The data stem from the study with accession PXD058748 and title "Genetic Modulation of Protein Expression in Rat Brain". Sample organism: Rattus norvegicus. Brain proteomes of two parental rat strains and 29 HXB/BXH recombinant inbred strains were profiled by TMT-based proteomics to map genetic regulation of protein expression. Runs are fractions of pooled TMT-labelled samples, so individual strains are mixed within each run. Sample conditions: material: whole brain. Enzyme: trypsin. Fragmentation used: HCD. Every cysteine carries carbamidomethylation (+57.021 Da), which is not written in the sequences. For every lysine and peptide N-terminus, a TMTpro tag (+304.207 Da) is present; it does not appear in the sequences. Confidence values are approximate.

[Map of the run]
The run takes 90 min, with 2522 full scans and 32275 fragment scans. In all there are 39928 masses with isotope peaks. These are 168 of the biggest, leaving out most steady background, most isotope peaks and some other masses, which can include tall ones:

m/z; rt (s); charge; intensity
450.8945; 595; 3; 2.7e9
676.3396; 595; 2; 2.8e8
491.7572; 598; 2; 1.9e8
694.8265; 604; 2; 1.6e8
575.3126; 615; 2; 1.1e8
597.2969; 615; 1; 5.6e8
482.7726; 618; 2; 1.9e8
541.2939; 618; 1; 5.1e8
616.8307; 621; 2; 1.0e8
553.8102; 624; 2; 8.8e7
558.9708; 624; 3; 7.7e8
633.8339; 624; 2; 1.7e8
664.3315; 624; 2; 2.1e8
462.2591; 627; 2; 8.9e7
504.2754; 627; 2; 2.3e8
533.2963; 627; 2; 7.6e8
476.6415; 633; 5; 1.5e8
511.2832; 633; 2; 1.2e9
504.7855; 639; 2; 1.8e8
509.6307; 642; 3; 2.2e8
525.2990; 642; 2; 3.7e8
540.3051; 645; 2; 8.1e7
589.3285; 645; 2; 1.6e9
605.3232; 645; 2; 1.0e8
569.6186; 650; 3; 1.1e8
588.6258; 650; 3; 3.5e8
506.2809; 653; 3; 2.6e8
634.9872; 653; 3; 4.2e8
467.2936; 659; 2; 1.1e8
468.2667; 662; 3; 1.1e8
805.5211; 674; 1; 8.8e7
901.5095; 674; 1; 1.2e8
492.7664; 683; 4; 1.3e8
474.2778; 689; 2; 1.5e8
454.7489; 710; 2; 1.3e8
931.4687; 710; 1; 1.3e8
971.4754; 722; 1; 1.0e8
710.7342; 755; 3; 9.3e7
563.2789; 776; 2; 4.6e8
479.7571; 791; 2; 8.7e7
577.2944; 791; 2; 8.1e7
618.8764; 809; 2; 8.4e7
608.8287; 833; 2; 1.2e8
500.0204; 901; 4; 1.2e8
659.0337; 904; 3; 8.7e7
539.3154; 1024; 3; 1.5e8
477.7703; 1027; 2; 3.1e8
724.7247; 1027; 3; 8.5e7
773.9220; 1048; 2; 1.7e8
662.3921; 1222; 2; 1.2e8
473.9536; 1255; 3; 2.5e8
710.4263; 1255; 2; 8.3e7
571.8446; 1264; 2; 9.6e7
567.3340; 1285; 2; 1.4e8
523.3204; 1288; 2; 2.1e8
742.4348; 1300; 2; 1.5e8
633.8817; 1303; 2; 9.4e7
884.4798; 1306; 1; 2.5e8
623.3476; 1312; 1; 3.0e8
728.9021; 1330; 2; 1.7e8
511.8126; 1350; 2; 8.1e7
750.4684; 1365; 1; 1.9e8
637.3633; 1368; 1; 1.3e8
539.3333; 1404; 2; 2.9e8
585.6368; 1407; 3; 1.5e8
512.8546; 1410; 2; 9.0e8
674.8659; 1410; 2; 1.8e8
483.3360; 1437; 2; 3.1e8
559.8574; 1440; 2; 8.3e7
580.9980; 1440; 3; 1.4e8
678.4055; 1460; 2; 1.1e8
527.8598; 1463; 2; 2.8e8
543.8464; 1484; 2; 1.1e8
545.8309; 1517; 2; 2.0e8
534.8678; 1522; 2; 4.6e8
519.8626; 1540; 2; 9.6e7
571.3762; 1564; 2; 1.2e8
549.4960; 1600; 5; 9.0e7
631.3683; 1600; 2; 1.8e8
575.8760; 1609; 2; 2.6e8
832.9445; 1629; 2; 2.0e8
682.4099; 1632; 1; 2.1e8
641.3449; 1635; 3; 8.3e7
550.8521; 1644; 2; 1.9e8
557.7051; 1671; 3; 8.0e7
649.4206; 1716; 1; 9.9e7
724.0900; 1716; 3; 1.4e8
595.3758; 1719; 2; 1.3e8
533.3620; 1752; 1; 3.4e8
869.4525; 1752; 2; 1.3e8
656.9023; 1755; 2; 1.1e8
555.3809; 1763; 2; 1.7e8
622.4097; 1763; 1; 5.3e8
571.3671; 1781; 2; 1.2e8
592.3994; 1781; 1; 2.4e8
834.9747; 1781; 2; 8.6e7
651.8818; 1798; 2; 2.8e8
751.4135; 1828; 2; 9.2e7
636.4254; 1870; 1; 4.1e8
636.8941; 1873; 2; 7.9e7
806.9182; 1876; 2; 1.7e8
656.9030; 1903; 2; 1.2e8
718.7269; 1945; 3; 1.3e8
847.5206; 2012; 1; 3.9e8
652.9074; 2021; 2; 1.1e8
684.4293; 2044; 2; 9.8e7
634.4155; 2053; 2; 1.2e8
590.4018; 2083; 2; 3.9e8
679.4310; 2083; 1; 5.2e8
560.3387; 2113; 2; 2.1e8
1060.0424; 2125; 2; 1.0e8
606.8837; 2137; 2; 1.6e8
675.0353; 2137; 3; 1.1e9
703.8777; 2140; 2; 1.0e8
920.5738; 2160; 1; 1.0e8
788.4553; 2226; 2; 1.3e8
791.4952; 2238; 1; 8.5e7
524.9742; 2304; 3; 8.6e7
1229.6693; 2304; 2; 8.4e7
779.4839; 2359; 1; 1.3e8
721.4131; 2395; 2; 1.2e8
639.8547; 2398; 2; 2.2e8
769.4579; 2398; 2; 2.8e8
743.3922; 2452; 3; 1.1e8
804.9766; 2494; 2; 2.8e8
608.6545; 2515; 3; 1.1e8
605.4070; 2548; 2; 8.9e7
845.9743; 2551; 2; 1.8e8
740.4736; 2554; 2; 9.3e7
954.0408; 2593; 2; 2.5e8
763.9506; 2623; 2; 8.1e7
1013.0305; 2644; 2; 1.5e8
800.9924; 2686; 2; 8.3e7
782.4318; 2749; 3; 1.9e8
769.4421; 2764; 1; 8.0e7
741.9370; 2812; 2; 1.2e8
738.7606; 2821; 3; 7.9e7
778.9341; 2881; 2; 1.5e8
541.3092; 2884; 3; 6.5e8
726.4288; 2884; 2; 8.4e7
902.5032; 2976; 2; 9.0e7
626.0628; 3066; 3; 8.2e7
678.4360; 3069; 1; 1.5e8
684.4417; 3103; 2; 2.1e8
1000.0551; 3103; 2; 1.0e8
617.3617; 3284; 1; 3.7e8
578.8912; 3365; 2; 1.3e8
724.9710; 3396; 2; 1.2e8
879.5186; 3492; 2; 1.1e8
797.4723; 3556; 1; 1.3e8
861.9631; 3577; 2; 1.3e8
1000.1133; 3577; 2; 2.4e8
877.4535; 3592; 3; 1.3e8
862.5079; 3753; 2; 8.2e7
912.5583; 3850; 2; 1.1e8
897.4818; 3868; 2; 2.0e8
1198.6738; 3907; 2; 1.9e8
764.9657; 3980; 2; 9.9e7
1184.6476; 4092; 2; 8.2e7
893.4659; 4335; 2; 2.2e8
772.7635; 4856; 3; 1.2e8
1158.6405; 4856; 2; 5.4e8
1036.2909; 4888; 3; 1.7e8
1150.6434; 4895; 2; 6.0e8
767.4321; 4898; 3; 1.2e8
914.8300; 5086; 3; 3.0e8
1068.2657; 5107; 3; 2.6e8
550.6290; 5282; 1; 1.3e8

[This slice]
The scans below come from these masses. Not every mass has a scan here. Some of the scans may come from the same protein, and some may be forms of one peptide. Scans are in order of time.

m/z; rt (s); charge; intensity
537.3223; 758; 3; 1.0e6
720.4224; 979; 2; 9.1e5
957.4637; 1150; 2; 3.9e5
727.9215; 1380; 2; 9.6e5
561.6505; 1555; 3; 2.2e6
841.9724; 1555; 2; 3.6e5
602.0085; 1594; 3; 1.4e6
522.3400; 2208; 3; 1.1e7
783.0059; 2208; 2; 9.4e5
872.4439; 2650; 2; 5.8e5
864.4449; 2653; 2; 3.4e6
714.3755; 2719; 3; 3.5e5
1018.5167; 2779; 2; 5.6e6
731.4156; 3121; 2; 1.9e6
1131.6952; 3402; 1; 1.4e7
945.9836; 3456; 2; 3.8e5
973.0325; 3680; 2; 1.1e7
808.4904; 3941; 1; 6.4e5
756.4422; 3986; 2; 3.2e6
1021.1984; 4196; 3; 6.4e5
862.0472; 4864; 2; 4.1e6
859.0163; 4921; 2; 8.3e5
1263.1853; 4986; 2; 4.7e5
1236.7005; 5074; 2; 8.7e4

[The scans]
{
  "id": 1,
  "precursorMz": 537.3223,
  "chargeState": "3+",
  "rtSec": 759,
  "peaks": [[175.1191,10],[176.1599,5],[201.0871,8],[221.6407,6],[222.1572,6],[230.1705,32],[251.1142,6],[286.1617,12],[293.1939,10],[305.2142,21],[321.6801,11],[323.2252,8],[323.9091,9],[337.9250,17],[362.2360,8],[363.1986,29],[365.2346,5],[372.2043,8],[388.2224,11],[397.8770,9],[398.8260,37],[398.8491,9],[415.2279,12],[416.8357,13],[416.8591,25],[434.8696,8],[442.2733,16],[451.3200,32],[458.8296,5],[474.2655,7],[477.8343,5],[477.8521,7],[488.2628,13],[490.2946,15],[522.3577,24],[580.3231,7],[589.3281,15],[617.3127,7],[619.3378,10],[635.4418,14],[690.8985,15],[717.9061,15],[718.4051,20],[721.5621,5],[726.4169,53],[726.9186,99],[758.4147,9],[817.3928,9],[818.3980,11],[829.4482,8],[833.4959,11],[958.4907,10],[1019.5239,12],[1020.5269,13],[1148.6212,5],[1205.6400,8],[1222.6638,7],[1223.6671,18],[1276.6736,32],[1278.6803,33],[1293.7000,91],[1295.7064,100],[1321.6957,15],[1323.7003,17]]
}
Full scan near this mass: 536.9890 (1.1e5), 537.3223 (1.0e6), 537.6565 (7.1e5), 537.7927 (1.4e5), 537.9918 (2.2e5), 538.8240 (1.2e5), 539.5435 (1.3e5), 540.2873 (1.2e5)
Call: GQERAELAK (almost certain)
Source protein: Protein IMPACT (Impact, Q5GFD9)
Fragment ions: 451.3200: y(1), 522.3577: y(2), 635.4418: y(3), 362.2360: b(1), 490.2946: b(2), 619.3378: b(3), 388.2224: b(4)++, 488.2628: b(6)++, 580.3231: b(8)++, 758.4147: b(4)-NH3, 829.4482: b(5)-NH3, 415.2279: b(5)-NH3++, 958.4907: b(6)-NH3, 305.2142: tag ion

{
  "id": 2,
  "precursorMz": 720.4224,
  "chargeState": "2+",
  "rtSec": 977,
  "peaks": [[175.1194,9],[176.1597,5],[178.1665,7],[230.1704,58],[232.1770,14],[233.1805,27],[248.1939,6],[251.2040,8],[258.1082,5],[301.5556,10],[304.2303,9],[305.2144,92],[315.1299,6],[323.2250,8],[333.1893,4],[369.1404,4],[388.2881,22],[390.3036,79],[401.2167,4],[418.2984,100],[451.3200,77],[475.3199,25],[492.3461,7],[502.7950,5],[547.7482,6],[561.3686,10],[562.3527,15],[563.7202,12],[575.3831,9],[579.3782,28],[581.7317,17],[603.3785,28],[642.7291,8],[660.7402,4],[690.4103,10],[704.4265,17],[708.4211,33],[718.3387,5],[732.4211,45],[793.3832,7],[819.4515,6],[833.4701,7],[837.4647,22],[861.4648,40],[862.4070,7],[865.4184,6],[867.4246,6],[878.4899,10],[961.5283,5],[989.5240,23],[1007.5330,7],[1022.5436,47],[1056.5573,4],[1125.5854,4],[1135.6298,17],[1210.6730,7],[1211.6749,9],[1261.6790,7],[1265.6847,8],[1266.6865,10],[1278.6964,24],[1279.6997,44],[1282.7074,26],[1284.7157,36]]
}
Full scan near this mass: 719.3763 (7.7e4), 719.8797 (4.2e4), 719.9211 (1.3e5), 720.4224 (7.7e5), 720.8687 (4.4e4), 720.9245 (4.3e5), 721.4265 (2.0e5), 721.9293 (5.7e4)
Call: IGQEEQK (highly likely)
Source protein: Nuclear mitotic apparatus protein 1 (Numa1, F1LW91)
Fragment ions: 451.3200: y(1), 579.3782: y(2), 708.4211: y(3), 837.4647: y(4), 1022.5436: y(6), 418.2984: b(1), 475.3199: b(2), 603.3785: b(3), 732.4211: b(4), 861.4648: b(5), 989.5240: b(6), 561.3686: y(2)-H2O, 562.3527: y(2)-NH3, 690.4103: y(3)-H2O, 819.4515: y(4)-H2O, 390.3036: a(1), 575.3831: a(3), 704.4265: a(4), 833.4701: a(5), 961.5283: a(6), 258.1082: int(QE), 315.1299: int(GQE), 305.2144: tag ion

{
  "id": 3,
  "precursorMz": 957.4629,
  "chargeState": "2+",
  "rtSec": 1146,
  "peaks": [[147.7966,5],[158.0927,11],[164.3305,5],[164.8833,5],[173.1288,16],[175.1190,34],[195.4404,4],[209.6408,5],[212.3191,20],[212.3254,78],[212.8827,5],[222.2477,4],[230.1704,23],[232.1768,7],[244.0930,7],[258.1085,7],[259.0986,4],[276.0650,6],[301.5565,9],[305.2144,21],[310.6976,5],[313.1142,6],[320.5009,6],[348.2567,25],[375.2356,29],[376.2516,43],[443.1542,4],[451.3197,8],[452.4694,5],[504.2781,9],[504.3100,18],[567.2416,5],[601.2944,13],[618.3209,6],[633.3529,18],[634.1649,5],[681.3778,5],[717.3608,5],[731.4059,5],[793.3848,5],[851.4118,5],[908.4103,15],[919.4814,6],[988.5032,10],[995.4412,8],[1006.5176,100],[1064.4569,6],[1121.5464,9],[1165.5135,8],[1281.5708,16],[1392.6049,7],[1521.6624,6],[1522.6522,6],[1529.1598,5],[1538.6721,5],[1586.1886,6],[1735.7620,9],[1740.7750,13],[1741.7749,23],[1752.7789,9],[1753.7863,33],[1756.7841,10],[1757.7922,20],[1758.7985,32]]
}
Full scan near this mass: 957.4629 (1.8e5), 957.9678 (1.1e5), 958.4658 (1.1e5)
Call: AQECDSSTLNESIR (almost certain)
Source protein: Protein YIPF6 (Yipf6, Q4QQU5)
Fragment ions: 175.1190: y(1), 375.2356: y(3), 504.2781: y(4), 618.3209: y(5), 731.4059: y(6), 919.4814: y(8), 1006.5176: y(9), 1121.5464: y(10), 1281.5708: y(11), 1538.6721: y(13), 376.2516: b(1), 504.3100: b(2), 633.3529: b(3), 793.3848: b(4), 908.4103: b(5), 995.4412: b(6), 158.0927: y(1)-NH3, 601.2944: y(5)-NH3, 988.5032: y(9)-H2O, 1392.6049: y(12)-H2O, 1064.4569: b(7)-H2O, 1165.5135: b(8)-H2O, 1522.6522: b(11)-NH3, 348.2567: a(1), 244.0930: int(NE), 258.1085: int(QE), 276.0650: int(CD), 305.2144: tag ion

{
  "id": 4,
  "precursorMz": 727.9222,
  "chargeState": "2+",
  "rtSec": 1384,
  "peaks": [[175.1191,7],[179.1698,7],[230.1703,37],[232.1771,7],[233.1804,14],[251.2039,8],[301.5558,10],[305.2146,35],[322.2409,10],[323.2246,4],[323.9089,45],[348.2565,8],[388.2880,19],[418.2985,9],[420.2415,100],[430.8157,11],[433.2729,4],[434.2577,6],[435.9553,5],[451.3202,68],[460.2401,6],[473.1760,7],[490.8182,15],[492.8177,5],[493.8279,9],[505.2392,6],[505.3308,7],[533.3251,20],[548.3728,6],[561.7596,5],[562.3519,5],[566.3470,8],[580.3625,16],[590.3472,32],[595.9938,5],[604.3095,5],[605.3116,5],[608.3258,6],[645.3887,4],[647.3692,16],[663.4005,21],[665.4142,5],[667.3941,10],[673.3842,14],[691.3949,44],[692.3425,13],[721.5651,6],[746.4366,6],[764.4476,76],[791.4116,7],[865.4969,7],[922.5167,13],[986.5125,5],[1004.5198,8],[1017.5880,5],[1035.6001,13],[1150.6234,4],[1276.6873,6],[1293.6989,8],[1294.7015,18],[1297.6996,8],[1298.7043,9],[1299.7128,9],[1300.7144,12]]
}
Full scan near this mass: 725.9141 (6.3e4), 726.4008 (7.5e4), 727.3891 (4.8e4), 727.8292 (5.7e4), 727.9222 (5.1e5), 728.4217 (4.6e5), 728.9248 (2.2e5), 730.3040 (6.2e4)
Call: DLGTPSEK (about even); or DIGTPSEK (less likely)
I/L variants: identical fragment masses.
Source protein: Protein kinase domain-containing protein (AABR07040938.1, A0ABK0LRM0)
Fragment ions under the best match: 451.3202: y(1), 580.3625: y(2), 667.3941: y(3), 764.4476: y(4), 865.4969: y(5), 922.5167: y(6), 1035.6001: y(7), 420.2415: b(1), 533.3251: b(2), 590.3472: b(3), 691.3949: b(4), 1004.5198: b(7), 746.4366: y(4)-H2O, 1017.5880: y(7)-H2O, 673.3842: b(4)-H2O, 986.5125: b(7)-H2O, 505.3308: a(2), 562.3519: a(3), 663.4005: a(4), 305.2146: tag ion

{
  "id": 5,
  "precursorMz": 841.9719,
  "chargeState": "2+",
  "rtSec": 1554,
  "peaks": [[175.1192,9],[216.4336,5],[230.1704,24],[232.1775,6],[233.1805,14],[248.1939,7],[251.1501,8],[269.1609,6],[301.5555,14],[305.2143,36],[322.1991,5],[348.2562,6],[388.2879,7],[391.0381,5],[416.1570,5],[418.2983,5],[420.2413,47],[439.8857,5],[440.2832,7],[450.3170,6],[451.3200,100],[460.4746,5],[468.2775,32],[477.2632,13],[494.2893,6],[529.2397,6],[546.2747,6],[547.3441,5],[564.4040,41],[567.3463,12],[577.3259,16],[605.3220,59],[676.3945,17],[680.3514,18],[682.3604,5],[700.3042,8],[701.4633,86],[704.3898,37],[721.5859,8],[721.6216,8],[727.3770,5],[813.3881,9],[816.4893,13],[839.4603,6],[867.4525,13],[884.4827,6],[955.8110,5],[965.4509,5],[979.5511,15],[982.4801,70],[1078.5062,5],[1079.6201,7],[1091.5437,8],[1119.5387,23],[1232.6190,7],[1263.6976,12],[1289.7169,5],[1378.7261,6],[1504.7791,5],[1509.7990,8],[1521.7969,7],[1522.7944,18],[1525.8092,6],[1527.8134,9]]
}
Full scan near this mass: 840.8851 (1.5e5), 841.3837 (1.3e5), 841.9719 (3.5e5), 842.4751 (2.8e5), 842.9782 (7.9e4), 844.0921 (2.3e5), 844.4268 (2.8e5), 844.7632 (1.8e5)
Call: DGQVYDHLK (almost certain)
Source protein: N-acylglucosamine 2-epimerase (Renbp, P51607)
Fragment ions: 451.3200: y(1), 564.4040: y(2), 701.4633: y(3), 816.4893: y(4), 979.5511: y(5), 1263.6976: y(8), 420.2413: b(1), 477.2632: b(2), 605.3220: b(3), 704.3898: b(4), 867.4525: b(5), 982.4801: b(6), 1119.5387: b(7), 1232.6190: b(8), 965.4509: b(6)-NH3, 577.3259: a(3), 676.3945: a(4), 839.4603: a(5), 1091.5437: a(7), 251.1501: int(HL), 416.1570: int(YDH), 529.2397: int(YDHL), 305.2143: tag ion

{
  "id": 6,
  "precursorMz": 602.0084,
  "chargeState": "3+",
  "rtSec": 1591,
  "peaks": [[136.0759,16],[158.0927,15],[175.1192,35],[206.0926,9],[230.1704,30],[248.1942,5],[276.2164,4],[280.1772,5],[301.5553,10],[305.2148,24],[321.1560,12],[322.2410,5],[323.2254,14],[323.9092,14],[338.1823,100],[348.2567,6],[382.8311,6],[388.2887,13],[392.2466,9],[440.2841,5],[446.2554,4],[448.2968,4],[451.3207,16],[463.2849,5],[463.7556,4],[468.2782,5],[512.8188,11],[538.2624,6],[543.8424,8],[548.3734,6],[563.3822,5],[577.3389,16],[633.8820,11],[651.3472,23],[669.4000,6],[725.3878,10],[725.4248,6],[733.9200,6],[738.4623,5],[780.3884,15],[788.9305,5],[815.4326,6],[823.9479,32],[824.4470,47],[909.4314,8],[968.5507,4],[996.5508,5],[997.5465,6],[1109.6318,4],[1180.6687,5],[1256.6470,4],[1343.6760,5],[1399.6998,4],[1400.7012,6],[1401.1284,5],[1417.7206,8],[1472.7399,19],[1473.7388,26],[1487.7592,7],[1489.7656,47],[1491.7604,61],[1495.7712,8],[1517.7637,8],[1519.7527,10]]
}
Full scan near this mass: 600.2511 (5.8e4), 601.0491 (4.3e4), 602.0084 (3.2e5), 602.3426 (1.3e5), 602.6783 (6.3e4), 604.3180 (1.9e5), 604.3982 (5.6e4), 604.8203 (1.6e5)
Call: SAKEEIAEYR (almost certain)
Source protein: Neurofilament medium polypeptide (Nefm, P12839)
Fragment ions: 175.1192: y(1), 338.1823: y(2), 538.2624: y(4), 651.3472: y(5), 780.3884: y(6), 909.4314: y(7), 392.2466: b(1), 463.2849: b(2), 448.2968: b(3)++, 512.8188: b(4)++, 577.3389: b(5)++, 633.8820: b(6)++, 669.4000: b(7)++, 733.9200: b(8)++, 158.0927: y(1)-NH3, 321.1560: y(2)-NH3, 136.0759: Y immonium, 305.2148: tag ion

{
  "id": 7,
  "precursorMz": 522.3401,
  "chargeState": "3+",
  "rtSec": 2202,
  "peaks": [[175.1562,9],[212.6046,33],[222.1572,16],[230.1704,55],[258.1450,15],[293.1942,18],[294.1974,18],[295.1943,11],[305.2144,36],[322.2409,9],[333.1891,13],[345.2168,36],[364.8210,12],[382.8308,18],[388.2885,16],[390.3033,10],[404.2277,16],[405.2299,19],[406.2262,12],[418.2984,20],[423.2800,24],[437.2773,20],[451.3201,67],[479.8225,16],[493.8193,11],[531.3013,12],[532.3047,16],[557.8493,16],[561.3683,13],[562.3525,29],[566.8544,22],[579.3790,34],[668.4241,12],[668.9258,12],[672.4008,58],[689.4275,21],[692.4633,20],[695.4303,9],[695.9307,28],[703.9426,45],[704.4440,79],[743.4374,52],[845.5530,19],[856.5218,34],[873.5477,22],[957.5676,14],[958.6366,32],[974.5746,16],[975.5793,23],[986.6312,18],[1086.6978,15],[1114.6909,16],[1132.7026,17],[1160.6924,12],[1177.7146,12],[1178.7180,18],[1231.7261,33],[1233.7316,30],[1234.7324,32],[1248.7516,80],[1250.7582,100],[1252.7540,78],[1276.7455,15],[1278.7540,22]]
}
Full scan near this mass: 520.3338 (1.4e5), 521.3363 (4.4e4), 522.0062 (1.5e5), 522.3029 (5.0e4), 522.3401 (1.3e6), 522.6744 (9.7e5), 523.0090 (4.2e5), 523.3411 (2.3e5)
Call: IRDALIQK (almost certain)
Source protein: Protein IMPACT (Impact, Q5GFD9)
Fragment ions: 451.3201: y(1), 579.3790: y(2), 692.4633: y(3), 418.2984: b(1), 689.4275: b(3), 345.2168: b(3)++, 873.5477: b(5), 437.2773: b(5)++, 986.6312: b(6), 493.8193: b(6)++, 1114.6909: b(7), 557.8493: b(7)++, 561.3683: y(2)-H2O, 562.3525: y(2)-NH3, 672.4008: b(3)-NH3, 743.4374: b(4)-NH3, 856.5218: b(5)-NH3, 390.3033: a(1), 845.5530: a(5), 958.6366: a(6), 1086.6978: a(7), 305.2144: tag ion

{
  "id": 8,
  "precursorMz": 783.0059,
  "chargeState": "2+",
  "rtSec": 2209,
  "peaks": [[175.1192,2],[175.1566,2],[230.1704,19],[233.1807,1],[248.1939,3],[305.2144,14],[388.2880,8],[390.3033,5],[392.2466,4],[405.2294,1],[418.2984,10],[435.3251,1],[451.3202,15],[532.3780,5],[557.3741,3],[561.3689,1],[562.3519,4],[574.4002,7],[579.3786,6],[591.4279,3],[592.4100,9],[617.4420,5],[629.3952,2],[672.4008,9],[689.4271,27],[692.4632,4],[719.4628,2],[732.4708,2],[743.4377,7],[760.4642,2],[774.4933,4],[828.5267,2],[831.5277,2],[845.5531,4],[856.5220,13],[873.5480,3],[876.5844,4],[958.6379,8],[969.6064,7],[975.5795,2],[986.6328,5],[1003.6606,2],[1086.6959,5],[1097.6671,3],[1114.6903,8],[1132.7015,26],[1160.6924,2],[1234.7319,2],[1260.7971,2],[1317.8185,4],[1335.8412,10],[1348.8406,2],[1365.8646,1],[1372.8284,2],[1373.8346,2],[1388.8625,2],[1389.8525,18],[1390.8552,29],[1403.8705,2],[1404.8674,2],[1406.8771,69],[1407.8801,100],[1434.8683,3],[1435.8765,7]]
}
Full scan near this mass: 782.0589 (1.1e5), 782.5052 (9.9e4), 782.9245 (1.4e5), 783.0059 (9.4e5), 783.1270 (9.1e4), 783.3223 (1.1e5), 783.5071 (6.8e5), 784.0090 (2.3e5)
Same neutral mass as scan 7, in a different charge state and at about the same time. Recurring here: scan 7's b(1), b(3), b(5), b(6), b(7), y(1), y(2) and y(3).
Call: IRDALIQK (almost certain)
Source protein: Protein IMPACT (Impact, Q5GFD9)
Fragment ions: 451.3202: y(1), 579.3786: y(2), 692.4632: y(3), 876.5844: y(5), 418.2984: b(1), 574.4002: b(2), 689.4271: b(3), 760.4642: b(4), 873.5480: b(5), 986.6328: b(6), 1114.6903: b(7), 561.3689: y(2)-H2O, 562.3519: y(2)-NH3, 557.3741: b(2)-NH3, 672.4008: b(3)-NH3, 743.4377: b(4)-NH3, 856.5220: b(5)-NH3, 969.6064: b(6)-NH3, 1097.6671: b(7)-NH3, 390.3033: a(1), 732.4708: a(4), 845.5531: a(5), 958.6379: a(6), 1086.6959: a(7), 774.4933: precursor-NH3++, 305.2144: tag ion

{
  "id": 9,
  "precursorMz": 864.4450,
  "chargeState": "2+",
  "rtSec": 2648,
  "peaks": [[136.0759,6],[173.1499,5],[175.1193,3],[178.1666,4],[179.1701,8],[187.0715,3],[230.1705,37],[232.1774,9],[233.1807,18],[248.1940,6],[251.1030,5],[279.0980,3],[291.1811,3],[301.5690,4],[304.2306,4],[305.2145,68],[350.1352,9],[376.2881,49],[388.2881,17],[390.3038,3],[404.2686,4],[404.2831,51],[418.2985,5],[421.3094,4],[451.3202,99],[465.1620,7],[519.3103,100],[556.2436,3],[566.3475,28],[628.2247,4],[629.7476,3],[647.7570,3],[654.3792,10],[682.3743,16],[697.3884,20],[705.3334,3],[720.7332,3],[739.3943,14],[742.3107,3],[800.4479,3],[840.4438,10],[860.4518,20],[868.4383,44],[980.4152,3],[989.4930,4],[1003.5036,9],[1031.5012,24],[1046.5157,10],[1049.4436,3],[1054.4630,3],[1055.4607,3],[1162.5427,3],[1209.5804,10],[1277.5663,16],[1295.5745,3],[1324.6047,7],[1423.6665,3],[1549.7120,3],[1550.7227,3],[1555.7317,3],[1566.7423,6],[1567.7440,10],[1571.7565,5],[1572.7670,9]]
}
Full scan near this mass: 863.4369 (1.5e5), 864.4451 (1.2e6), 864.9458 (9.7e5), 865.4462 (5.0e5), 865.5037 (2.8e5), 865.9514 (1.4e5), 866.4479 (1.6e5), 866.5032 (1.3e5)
Call: VDYGEYMDK (almost certain)
Source protein: Single-stranded DNA-binding protein, mitochondrial (Ssbp1, P28042)
Fragment ions: 451.3202: y(1), 566.3475: y(2), 697.3884: y(3), 860.4518: y(4), 989.4930: y(5), 1046.5157: y(6), 1209.5804: y(7), 1324.6047: y(8), 404.2831: b(1), 519.3103: b(2), 682.3743: b(3), 739.3943: b(4), 868.4383: b(5), 1031.5012: b(6), 1162.5427: b(7), 1277.5663: b(8), 376.2881: a(1), 654.3792: a(3), 840.4438: a(5), 1003.5036: a(6), 187.0715: int(GE), 251.1030: int(DY-CO), 279.0980: int(DY), 350.1352: int(YGE), 465.1620: int(DYGE), 136.0759: Y immonium, 305.2145: tag ion

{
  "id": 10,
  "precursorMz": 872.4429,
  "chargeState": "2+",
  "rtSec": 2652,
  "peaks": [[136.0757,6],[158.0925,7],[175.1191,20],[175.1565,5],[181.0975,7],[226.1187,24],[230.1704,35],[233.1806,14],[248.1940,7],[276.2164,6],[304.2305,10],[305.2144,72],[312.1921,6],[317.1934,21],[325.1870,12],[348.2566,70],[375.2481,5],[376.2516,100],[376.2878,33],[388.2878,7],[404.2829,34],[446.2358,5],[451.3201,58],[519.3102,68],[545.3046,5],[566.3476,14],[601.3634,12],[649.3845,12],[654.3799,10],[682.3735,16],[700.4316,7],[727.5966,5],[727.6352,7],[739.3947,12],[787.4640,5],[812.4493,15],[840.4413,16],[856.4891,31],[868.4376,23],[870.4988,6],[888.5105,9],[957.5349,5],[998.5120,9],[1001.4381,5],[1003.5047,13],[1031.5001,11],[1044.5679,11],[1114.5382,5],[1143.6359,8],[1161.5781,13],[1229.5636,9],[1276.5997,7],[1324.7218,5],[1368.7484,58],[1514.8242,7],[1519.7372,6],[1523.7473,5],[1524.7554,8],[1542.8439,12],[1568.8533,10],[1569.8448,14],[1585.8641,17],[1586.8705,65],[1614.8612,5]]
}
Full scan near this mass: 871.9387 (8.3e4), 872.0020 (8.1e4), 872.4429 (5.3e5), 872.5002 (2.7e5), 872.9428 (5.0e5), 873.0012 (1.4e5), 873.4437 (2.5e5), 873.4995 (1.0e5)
Compared with scan 9, the neutral mass is about 16.00 Da heavier. Recurring here: that scan's b(1), b(2), b(3), b(4), b(5), b(6), y(1) and y(2).
Call: VDYGEYM(ox)DK (almost certain)
Source protein: Single-stranded DNA-binding protein, mitochondrial (Ssbp1, P28042)
Fragment ions: 451.3201: y(1), 566.3476: y(2), 404.2829: b(1), 519.3102: b(2), 682.3735: b(3), 739.3947: b(4), 868.4376: b(5), 1031.5001: b(6), 649.3845: y(3)-CH4SO, 812.4493: y(4)-CH4SO, 998.5120: y(6)-CH4SO, 1161.5781: y(7)-CH4SO, 1276.5997: y(8)-CH4SO, 1114.5382: b(7)-CH4SO, 1229.5636: b(8)-CH4SO, 376.2878: a(1), 654.3799: a(3), 840.4413: a(5), 1003.5047: a(6), 136.0757: Y immonium, 305.2144: tag ion
Probable co-eluting peptide: APQVSTPTLVEAAR, charge 2, m/z 872.50; its peaks: 175.1191: y(1), 317.1934: y(3), 446.2358: y(4), 545.3046: y(5), 601.3634: b(3), 700.4316: b(4), 787.4640: b(5), 856.4891: y(8), 888.5105: b(6), 957.5349: y(9), 1044.5679: y(10), 1143.6359: y(11), 1368.7484: y(13)

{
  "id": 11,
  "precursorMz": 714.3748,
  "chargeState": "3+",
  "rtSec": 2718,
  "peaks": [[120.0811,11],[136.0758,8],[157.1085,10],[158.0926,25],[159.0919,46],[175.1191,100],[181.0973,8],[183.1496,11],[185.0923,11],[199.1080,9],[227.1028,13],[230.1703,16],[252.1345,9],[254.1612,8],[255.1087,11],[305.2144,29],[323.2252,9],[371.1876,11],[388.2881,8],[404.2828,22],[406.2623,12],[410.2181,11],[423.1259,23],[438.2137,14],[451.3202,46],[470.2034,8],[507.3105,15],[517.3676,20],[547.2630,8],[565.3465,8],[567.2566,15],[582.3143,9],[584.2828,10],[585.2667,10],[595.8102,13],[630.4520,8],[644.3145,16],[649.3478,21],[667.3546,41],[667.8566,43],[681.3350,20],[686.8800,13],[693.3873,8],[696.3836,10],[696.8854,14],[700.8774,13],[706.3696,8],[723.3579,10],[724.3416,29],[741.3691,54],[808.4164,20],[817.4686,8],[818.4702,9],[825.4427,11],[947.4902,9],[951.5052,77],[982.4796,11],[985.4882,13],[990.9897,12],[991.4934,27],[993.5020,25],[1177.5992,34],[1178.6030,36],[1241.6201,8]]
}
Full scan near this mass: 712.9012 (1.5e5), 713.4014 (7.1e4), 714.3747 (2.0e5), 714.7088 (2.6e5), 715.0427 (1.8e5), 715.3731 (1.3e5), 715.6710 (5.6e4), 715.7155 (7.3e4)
Call: TTWDRPEPLPPGWER (almost certain)
Source protein: E3 ubiquitin-protein ligase (Itch, A0A0G2K9T1)
Fragment ions: 175.1191: y(1), 547.2630: y(4), 644.3145: y(5), 741.3691: y(6), 371.1876: y(6)++, 951.5052: y(8), 1177.5992: y(10), 667.3546: y(11)++, 406.2623: b(1), 507.3105: b(2), 693.3873: b(3), 808.4164: b(4), 595.8102: b(7)++, 700.8774: b(9)++, 157.1085: y(1)-H2O, 158.0926: y(1)-NH3, 723.3579: y(6)-H2O, 724.3416: y(6)-NH3, 947.4902: b(5)-NH3, 199.1080: int(PE-CO), 227.1028: int(PE), 252.1345: int(PPG), 254.1612: int(RP), 438.2137: int(PPGW), 470.2034: int(PGWE), 567.2566: int(PPGWE), 159.0919: W immonium, 305.2144: tag ion, 667.8566: y(11)++ isotope, 1178.6030: y(10) isotope

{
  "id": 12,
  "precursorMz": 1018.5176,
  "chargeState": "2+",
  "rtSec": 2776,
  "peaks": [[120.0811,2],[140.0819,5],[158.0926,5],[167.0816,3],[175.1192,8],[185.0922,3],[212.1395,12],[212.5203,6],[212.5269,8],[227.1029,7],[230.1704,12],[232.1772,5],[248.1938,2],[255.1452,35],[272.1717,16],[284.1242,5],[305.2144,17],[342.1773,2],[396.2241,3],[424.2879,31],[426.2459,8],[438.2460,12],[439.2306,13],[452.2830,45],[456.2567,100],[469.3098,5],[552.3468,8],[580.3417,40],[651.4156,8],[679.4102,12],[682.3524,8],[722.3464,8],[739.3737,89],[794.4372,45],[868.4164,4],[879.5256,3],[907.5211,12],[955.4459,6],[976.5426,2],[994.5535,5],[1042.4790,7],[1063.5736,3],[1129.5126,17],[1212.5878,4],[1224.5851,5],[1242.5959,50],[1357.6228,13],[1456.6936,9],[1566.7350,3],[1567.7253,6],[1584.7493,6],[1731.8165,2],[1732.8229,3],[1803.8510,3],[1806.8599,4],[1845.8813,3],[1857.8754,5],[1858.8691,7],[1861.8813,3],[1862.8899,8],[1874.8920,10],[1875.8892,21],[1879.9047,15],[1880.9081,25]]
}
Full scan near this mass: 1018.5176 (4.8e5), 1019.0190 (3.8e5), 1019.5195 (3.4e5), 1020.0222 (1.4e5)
Call: FQVDISSSEGPEPSPR (almost certain)
Source protein: Serine/threonine-protein kinase BRSK1 (Brsk1, B2DD29)
Fragment ions: 175.1192: y(1), 272.1717: y(2), 456.2567: y(4), 682.3524: y(6), 739.3737: y(7), 868.4164: y(8), 955.4459: y(9), 1042.4790: y(10), 1129.5126: y(11), 1242.5959: y(12), 1357.6228: y(13), 1456.6936: y(14), 1584.7493: y(15), 452.2830: b(1), 580.3417: b(2), 679.4102: b(3), 794.4372: b(4), 907.5211: b(5), 994.5535: b(6), 158.0926: y(1)-NH3, 255.1452: y(2)-NH3, 342.1773: y(3)-NH3, 438.2460: y(4)-H2O, 439.2306: y(4)-NH3, 722.3464: y(7)-NH3, 1224.5851: y(12)-H2O, 1566.7350: y(15)-H2O, 1567.7253: y(15)-NH3, 976.5426: b(6)-H2O, 1063.5736: b(7)-H2O, 424.2879: a(1), 552.3468: a(2), 651.4156: a(3), 879.5256: a(5), 167.0816: int(PS-H2O), 185.0922: int(PS), 227.1029: int(PE), 284.1242: int(EGP), 120.0811: F immonium, 305.2144: tag ion

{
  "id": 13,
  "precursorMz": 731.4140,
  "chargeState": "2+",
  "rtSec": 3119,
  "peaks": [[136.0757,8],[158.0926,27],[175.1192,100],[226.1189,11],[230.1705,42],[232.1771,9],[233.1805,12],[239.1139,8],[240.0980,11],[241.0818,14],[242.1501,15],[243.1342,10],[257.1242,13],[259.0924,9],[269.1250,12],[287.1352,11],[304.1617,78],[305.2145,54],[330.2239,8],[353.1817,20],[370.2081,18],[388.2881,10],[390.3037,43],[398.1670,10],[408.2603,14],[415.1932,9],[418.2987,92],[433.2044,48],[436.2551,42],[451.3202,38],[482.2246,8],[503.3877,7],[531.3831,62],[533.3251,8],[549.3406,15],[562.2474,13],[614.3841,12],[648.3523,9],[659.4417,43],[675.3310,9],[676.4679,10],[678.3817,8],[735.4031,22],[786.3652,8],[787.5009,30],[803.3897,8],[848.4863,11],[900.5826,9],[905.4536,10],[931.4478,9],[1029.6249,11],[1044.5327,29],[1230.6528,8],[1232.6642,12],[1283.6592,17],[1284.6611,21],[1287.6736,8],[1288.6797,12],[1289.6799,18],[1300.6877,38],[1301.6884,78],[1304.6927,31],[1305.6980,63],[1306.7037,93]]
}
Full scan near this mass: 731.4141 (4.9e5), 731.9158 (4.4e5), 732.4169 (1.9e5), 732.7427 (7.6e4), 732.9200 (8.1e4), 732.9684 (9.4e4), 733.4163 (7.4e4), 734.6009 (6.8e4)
Call: LIQQLEEER (almost certain)
Source protein: Shootin-1 (Shtn1, A0MZ67)
Fragment ions: 175.1192: y(1), 304.1617: y(2), 433.2044: y(3), 562.2474: y(4), 675.3310: y(5), 803.3897: y(6), 931.4478: y(7), 1044.5327: y(8), 418.2987: b(1), 531.3831: b(2), 659.4417: b(3), 787.5009: b(4), 900.5826: b(5), 1029.6249: b(6), 158.0926: y(1)-NH3, 287.1352: y(2)-NH3, 415.1932: y(3)-H2O, 786.3652: y(6)-NH3, 390.3037: a(1), 503.3877: a(2), 241.0818: int(EE-H2O), 242.1501: int(IQ), 243.1342: int(LE), 257.1242: int(QQ), 259.0924: int(EE), 370.2081: int(IQQ), 305.2145: tag ion

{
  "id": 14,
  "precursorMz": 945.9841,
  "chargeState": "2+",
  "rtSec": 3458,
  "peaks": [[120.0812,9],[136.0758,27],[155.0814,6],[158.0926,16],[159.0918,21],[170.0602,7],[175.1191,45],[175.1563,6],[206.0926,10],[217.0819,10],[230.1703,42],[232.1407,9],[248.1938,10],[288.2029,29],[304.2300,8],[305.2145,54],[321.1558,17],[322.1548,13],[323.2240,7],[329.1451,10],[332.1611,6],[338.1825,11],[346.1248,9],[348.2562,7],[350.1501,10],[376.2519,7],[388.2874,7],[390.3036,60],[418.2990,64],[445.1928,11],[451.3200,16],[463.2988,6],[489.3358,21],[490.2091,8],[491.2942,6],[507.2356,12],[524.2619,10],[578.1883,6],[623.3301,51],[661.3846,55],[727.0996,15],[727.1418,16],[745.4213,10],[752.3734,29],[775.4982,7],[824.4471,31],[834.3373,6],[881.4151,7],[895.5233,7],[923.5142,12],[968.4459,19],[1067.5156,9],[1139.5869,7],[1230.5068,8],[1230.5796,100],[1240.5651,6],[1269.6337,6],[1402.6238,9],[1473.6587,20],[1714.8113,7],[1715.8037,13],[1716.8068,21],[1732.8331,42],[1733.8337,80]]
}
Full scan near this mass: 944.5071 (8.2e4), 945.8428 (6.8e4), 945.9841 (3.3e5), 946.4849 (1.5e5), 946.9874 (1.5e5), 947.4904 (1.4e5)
Call: IAGDYVSEEVWYR (almost certain)
Source protein: AP-2 complex subunit alpha (Ap2a1, A0A8I6A4J2)
Fragment ions: 175.1191: y(1), 338.1825: y(2), 524.2619: y(3), 623.3301: y(4), 752.3734: y(5), 881.4151: y(6), 968.4459: y(7), 1067.5156: y(8), 1230.5796: y(9), 1402.6238: y(11), 1473.6587: y(12), 418.2990: b(1), 489.3358: b(2), 661.3846: b(4), 824.4471: b(5), 923.5142: b(6), 1139.5869: b(8), 158.0926: y(1)-NH3, 321.1558: y(2)-NH3, 507.2356: y(3)-NH3, 390.3036: a(1), 895.5233: a(6), 217.0819: int(SE), 322.1548: int(WY-CO), 346.1248: int(SEE), 350.1501: int(WY), 445.1928: int(VSEE), 136.0758: Y immonium, 159.0918: W immonium, 305.2145: tag ion

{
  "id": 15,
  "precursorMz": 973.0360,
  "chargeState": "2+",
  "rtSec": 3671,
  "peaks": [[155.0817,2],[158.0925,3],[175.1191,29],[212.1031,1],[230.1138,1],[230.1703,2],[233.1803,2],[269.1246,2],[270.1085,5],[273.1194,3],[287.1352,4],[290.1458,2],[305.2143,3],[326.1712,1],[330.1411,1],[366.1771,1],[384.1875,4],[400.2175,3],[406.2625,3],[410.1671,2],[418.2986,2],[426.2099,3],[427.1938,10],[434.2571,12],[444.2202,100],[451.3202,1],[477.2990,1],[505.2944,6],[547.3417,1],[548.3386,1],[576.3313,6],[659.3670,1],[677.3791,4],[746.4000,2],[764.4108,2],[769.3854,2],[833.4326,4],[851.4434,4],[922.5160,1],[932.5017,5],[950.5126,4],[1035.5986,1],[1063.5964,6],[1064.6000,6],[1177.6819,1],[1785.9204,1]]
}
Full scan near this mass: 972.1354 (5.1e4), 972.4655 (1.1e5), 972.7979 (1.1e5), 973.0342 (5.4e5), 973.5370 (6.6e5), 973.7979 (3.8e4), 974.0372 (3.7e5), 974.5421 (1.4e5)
Call: EAATSSVLLPLDPGDR (almost certain)
Source protein: Similar to CBLN3 (Predicted) (Cbln3, A6KH60)
Fragment ions: 175.1191: y(1), 290.1458: y(2), 444.2202: y(4), 769.3854: y(7), 434.2571: b(1), 505.2944: b(2), 576.3313: b(3), 677.3791: b(4), 764.4108: b(5), 851.4434: b(6), 950.5126: b(7), 1063.5964: b(8), 158.0925: y(1)-NH3, 273.1194: y(2)-NH3, 330.1411: y(3)-NH3, 426.2099: y(4)-H2O, 427.1938: y(4)-NH3, 659.3670: b(4)-H2O, 746.4000: b(5)-H2O, 833.4326: b(6)-H2O, 932.5017: b(7)-H2O, 406.2625: a(1), 477.2990: a(2), 548.3386: a(3), 922.5160: a(7), 1035.5986: a(8), 155.0817: int(PG), 270.1085: int(DPG), 326.1712: int(PLD), 305.2143: tag ion, 1064.6000: b(8) isotope

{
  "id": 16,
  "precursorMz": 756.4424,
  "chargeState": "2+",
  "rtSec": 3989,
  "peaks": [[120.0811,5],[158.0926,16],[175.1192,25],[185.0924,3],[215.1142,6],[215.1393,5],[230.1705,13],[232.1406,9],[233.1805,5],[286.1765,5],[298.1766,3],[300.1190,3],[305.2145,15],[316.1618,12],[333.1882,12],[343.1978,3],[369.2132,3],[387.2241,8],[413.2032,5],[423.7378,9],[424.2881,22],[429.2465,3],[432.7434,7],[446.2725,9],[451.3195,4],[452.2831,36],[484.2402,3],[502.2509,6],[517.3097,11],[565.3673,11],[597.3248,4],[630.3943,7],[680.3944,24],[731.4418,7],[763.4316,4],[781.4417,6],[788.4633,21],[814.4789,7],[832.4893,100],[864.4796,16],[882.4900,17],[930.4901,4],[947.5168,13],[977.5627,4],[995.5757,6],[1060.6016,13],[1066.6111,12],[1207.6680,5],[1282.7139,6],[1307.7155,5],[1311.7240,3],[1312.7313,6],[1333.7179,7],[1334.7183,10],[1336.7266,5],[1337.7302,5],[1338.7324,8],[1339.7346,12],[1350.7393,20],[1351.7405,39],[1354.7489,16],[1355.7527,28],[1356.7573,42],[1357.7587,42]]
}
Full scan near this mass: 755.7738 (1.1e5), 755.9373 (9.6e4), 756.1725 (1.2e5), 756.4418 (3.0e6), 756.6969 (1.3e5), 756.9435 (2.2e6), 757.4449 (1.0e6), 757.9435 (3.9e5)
Call: FIDTTLAITGR (almost certain)
Source protein: Mitochondrial import inner membrane translocase subunit Tim8 B (Timm8b, P62078)
Fragment ions: 175.1192: y(1), 232.1406: y(2), 333.1882: y(3), 446.2725: y(4), 517.3097: y(5), 630.3943: y(6), 731.4418: y(7), 832.4893: y(8), 947.5168: y(9), 1060.6016: y(10), 452.2831: b(1), 565.3673: b(2), 680.3944: b(3), 781.4417: b(4), 882.4900: b(5), 995.5757: b(6), 1066.6111: b(7), 158.0926: y(1)-NH3, 215.1142: y(2)-NH3, 316.1618: y(3)-NH3, 429.2465: y(4)-NH3, 814.4789: y(8)-H2O, 930.4901: y(9)-NH3, 763.4316: b(4)-H2O, 864.4796: b(5)-H2O, 977.5627: b(6)-H2O, 424.2881: a(1), 215.1393: int(TL), 286.1765: int(TLA), 343.1978: int(AITG), 387.2241: int(TTLA), 120.0811: F immonium, 305.2145: tag ion

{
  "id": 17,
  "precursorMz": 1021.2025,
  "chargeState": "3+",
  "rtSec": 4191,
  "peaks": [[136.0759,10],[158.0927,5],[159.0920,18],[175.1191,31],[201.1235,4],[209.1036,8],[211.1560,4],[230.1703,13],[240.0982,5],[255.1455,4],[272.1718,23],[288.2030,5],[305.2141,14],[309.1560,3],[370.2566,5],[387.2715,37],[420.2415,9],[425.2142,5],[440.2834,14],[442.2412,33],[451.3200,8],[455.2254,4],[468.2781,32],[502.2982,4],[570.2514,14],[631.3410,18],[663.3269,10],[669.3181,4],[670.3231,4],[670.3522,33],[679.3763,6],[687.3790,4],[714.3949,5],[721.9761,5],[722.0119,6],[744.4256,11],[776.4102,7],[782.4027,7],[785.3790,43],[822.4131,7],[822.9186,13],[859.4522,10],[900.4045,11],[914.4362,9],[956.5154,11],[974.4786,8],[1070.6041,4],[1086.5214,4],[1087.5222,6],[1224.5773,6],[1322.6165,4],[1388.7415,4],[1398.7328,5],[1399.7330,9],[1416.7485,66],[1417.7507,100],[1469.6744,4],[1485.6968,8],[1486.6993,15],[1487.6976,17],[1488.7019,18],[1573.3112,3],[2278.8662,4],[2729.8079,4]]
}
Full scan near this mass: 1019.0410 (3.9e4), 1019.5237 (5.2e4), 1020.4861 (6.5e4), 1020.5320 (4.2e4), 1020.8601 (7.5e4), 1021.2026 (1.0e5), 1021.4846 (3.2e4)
Call: YYLTDIDRIAM(ox)PSFVPTQQDVLR (highly likely)
Source protein: Guanine nucleotide-binding protein subunit alpha (Gna14, A0ABK0LDT5)
Fragment ions: 175.1191: y(1), 288.2030: y(2), 387.2715: y(3), 502.2982: y(4), 956.5154: y(8), 468.2781: b(1), 631.3410: b(2), 744.4256: b(3), 158.0927: y(1)-NH3, 440.2834: a(1), 455.2254: int(PTQQ), 570.2514: int(PTQQD), 669.3181: int(PTQQDV), 136.0759: Y immonium, 305.2141: tag ion

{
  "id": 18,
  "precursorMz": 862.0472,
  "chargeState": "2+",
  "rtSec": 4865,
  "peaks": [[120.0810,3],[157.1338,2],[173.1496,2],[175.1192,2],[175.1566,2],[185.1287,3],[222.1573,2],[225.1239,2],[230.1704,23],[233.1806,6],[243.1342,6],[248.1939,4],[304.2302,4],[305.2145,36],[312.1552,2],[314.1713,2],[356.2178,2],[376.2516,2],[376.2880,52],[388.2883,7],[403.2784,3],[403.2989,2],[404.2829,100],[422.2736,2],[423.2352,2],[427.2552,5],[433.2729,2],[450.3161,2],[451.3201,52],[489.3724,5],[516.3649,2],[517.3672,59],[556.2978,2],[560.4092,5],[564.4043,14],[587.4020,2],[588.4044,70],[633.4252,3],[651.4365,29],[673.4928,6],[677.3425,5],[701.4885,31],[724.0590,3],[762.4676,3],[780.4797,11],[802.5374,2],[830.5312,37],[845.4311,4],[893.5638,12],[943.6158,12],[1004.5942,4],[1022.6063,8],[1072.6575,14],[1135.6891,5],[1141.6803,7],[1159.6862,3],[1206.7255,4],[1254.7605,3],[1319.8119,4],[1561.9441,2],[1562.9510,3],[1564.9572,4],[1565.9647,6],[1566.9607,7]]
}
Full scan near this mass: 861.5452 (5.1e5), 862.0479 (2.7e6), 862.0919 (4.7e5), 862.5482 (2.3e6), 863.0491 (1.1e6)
Call: VLAIELESLK (almost certain)
Source protein: Shootin-1 (Shtn1, A0MZ67)
Fragment ions: 451.3201: y(1), 564.4043: y(2), 651.4365: y(3), 780.4797: y(4), 893.5638: y(5), 1022.6063: y(6), 1135.6891: y(7), 1206.7255: y(8), 1319.8119: y(9), 404.2829: b(1), 517.3672: b(2), 588.4044: b(3), 701.4885: b(4), 830.5312: b(5), 943.6158: b(6), 1072.6575: b(7), 1159.6862: b(8), 633.4252: y(3)-H2O, 762.4676: y(4)-H2O, 1004.5942: y(6)-H2O, 1141.6803: b(8)-H2O, 1254.7605: b(9)-H2O, 376.2880: a(1), 489.3724: a(2), 560.4092: a(3), 673.4928: a(4), 802.5374: a(5), 157.1338: int(LA-CO), 185.1287: int(LA), 225.1239: int(IE-H2O), 243.1342: int(IE), 314.1713: int(AIE), 356.2178: int(IEL), 427.2552: int(LAIE), 305.2145: tag ion

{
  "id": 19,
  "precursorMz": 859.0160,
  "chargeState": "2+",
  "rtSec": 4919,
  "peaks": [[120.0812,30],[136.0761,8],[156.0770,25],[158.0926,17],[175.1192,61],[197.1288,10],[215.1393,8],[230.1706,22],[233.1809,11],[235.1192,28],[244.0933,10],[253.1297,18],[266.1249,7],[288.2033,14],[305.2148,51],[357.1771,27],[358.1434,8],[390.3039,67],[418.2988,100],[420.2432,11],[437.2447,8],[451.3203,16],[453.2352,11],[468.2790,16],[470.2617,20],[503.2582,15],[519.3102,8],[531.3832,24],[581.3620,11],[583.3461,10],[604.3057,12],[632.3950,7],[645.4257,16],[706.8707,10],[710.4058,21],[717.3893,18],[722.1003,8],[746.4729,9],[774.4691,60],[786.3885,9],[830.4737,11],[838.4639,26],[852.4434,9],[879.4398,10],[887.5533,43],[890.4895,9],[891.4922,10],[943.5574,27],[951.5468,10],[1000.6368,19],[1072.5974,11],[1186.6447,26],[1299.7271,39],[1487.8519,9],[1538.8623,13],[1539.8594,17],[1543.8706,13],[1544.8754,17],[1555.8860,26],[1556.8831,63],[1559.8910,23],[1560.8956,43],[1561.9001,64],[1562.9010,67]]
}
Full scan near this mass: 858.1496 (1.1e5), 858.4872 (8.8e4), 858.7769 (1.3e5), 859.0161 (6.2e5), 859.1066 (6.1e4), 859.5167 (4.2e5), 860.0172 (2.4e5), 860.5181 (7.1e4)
Call: IINELILTAQER (almost certain)
Source protein: Far upstream element binding protein 3 (Fubp3, G3V829)
Fragment ions: 175.1192: y(1), 503.2582: y(4), 604.3057: y(5), 717.3893: y(6), 830.4737: y(7), 943.5574: y(8), 1072.5974: y(9), 1186.6447: y(10), 1299.7271: y(11), 418.2988: b(1), 531.3832: b(2), 645.4257: b(3), 774.4691: b(4), 887.5533: b(5), 1000.6368: b(6), 158.0926: y(1)-NH3, 390.3039: a(1), 746.4729: a(4), 357.1771: int(INE), 470.2617: int(INEL), 305.2148: tag ion

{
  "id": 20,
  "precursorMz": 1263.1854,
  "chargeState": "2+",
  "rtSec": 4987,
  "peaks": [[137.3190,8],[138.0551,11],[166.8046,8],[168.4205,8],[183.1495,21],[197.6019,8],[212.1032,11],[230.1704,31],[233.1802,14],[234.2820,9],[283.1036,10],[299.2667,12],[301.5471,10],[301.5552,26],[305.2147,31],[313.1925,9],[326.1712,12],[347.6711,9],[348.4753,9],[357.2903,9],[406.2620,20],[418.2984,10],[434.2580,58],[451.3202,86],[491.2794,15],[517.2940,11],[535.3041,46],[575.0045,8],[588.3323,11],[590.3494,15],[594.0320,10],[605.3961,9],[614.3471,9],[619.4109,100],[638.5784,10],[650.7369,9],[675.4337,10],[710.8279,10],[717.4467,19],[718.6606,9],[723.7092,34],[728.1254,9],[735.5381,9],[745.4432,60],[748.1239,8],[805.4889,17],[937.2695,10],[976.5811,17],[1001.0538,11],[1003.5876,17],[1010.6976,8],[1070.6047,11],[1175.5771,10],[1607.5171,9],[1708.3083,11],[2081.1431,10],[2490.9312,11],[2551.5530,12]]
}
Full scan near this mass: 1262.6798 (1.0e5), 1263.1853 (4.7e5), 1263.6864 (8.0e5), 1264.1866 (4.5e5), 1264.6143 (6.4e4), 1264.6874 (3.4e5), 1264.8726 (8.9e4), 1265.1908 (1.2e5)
Call: ETPLPIDSSMFPTWPAK (almost certain)
Source protein: Protein kinase domain-containing protein (AABR07040938.1, A0ABK0LRM0)
Fragment ions: 451.3202: y(1), 619.4109: y(3), 805.4889: y(4), 1003.5876: y(6), 434.2580: b(1), 535.3041: b(2), 745.4432: b(4), 1070.6047: b(7), 517.2940: b(2)-H2O, 614.3471: b(3)-H2O, 406.2620: a(1), 717.4467: a(4), 326.1712: int(PID), 305.2147: tag ion

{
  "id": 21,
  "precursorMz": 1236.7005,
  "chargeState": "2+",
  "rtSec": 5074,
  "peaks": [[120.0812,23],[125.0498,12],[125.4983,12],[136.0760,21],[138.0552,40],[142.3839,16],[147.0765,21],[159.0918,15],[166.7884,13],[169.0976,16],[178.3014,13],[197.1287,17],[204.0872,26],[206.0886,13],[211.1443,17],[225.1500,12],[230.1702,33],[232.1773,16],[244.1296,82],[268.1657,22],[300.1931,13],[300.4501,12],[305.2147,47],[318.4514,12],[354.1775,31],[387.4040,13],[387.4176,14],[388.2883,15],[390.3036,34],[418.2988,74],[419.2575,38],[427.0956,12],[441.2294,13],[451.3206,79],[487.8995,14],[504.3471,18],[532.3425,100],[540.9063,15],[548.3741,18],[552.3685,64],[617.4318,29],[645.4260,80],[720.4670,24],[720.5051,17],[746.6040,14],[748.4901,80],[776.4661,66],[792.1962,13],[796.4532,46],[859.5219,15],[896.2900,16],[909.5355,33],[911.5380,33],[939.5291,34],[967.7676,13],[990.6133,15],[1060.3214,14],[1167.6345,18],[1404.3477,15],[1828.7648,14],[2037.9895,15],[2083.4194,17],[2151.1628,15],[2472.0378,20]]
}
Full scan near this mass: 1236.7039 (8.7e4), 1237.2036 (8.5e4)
Call: LNLMYIDSIDLEPVTK (almost certain)
Source protein: CTP synthase 2 (Ctps2, Q5U2N0)
Fragment ions: 451.3206: y(1), 552.3685: y(2), 748.4901: y(4), 990.6133: y(6), 418.2988: b(1), 532.3425: b(2), 645.4260: b(3), 776.4661: b(4), 939.5291: b(5), 1167.6345: b(7), 859.5219: y(5)-H2O, 390.3036: a(1), 504.3471: a(2), 617.4318: a(3), 911.5380: a(5), 197.1287: int(PV), 136.0760: Y immonium, 305.2147: tag ion

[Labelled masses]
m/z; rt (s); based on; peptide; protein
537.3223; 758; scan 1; GQERAELAK; Impact
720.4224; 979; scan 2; IGQEEQK; Numa1
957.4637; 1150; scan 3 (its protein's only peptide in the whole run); AQECDSSTLNESIR; Yipf6 (rests on one peptide)
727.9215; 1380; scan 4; DLGTPSEK (I or L uncertain); Protein kinase domain-containing protein (A0ABK0LRM0)
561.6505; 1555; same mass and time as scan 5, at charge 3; DGQVYDHLK; Renbp
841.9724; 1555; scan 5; DGQVYDHLK; Renbp
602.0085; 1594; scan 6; SAKEEIAEYR; Nefm
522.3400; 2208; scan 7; IRDALIQK; Impact
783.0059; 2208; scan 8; IRDALIQK; Impact
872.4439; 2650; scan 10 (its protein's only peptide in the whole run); VDYGEYM(ox)DK; Ssbp1 (rests on one peptide)
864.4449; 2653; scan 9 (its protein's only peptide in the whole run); VDYGEYMDK; Ssbp1 (rests on one peptide)
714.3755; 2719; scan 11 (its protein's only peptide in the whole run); TTWDRPEPLPPGWER; Itch (rests on one peptide)
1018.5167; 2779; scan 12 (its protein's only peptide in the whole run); FQVDISSSEGPEPSPR; Brsk1 (rests on one peptide)
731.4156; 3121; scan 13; LIQQLEEER; Shtn1
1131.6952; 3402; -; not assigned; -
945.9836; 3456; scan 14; IAGDYVSEEVWYR; Ap2a1
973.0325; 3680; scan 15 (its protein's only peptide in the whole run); EAATSSVLLPLDPGDR; Cbln3 (rests on one peptide)
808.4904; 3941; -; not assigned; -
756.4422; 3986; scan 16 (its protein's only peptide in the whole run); FIDTTLAITGR; Timm8b (rests on one peptide)
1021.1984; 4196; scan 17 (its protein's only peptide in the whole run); YYLTDIDRIAM(ox)PSFVPTQQDVLR; Gna14 (rests on one peptide)
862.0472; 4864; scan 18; VLAIELESLK; Shtn1
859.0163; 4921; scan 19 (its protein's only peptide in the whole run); IINELILTAQER; Fubp3 (rests on one peptide)
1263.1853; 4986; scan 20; ETPLPIDSSMFPTWPAK; Protein kinase domain-containing protein (A0ABK0LRM0)
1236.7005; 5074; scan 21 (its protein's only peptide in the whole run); LNLMYIDSIDLEPVTK; Ctps2 (rests on one peptide)

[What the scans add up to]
- Scans 1, 7 and 8: 2 peptides of Protein IMPACT (Impact, Q5GFD9). These scans cover residues 79-87 and 109-116 of its 317 residues.
- Scans 4 and 20: 2 peptides of Protein kinase domain-containing protein (AABR07040938.1, A0ABK0LRM0). These scans cover residues 570-577 and 642-658 of its 712 residues.
- Scans 13 and 18: 2 peptides of Shootin-1 (Shtn1, A0MZ67). These scans cover residues 160-169 and 272-280 of its 633 residues.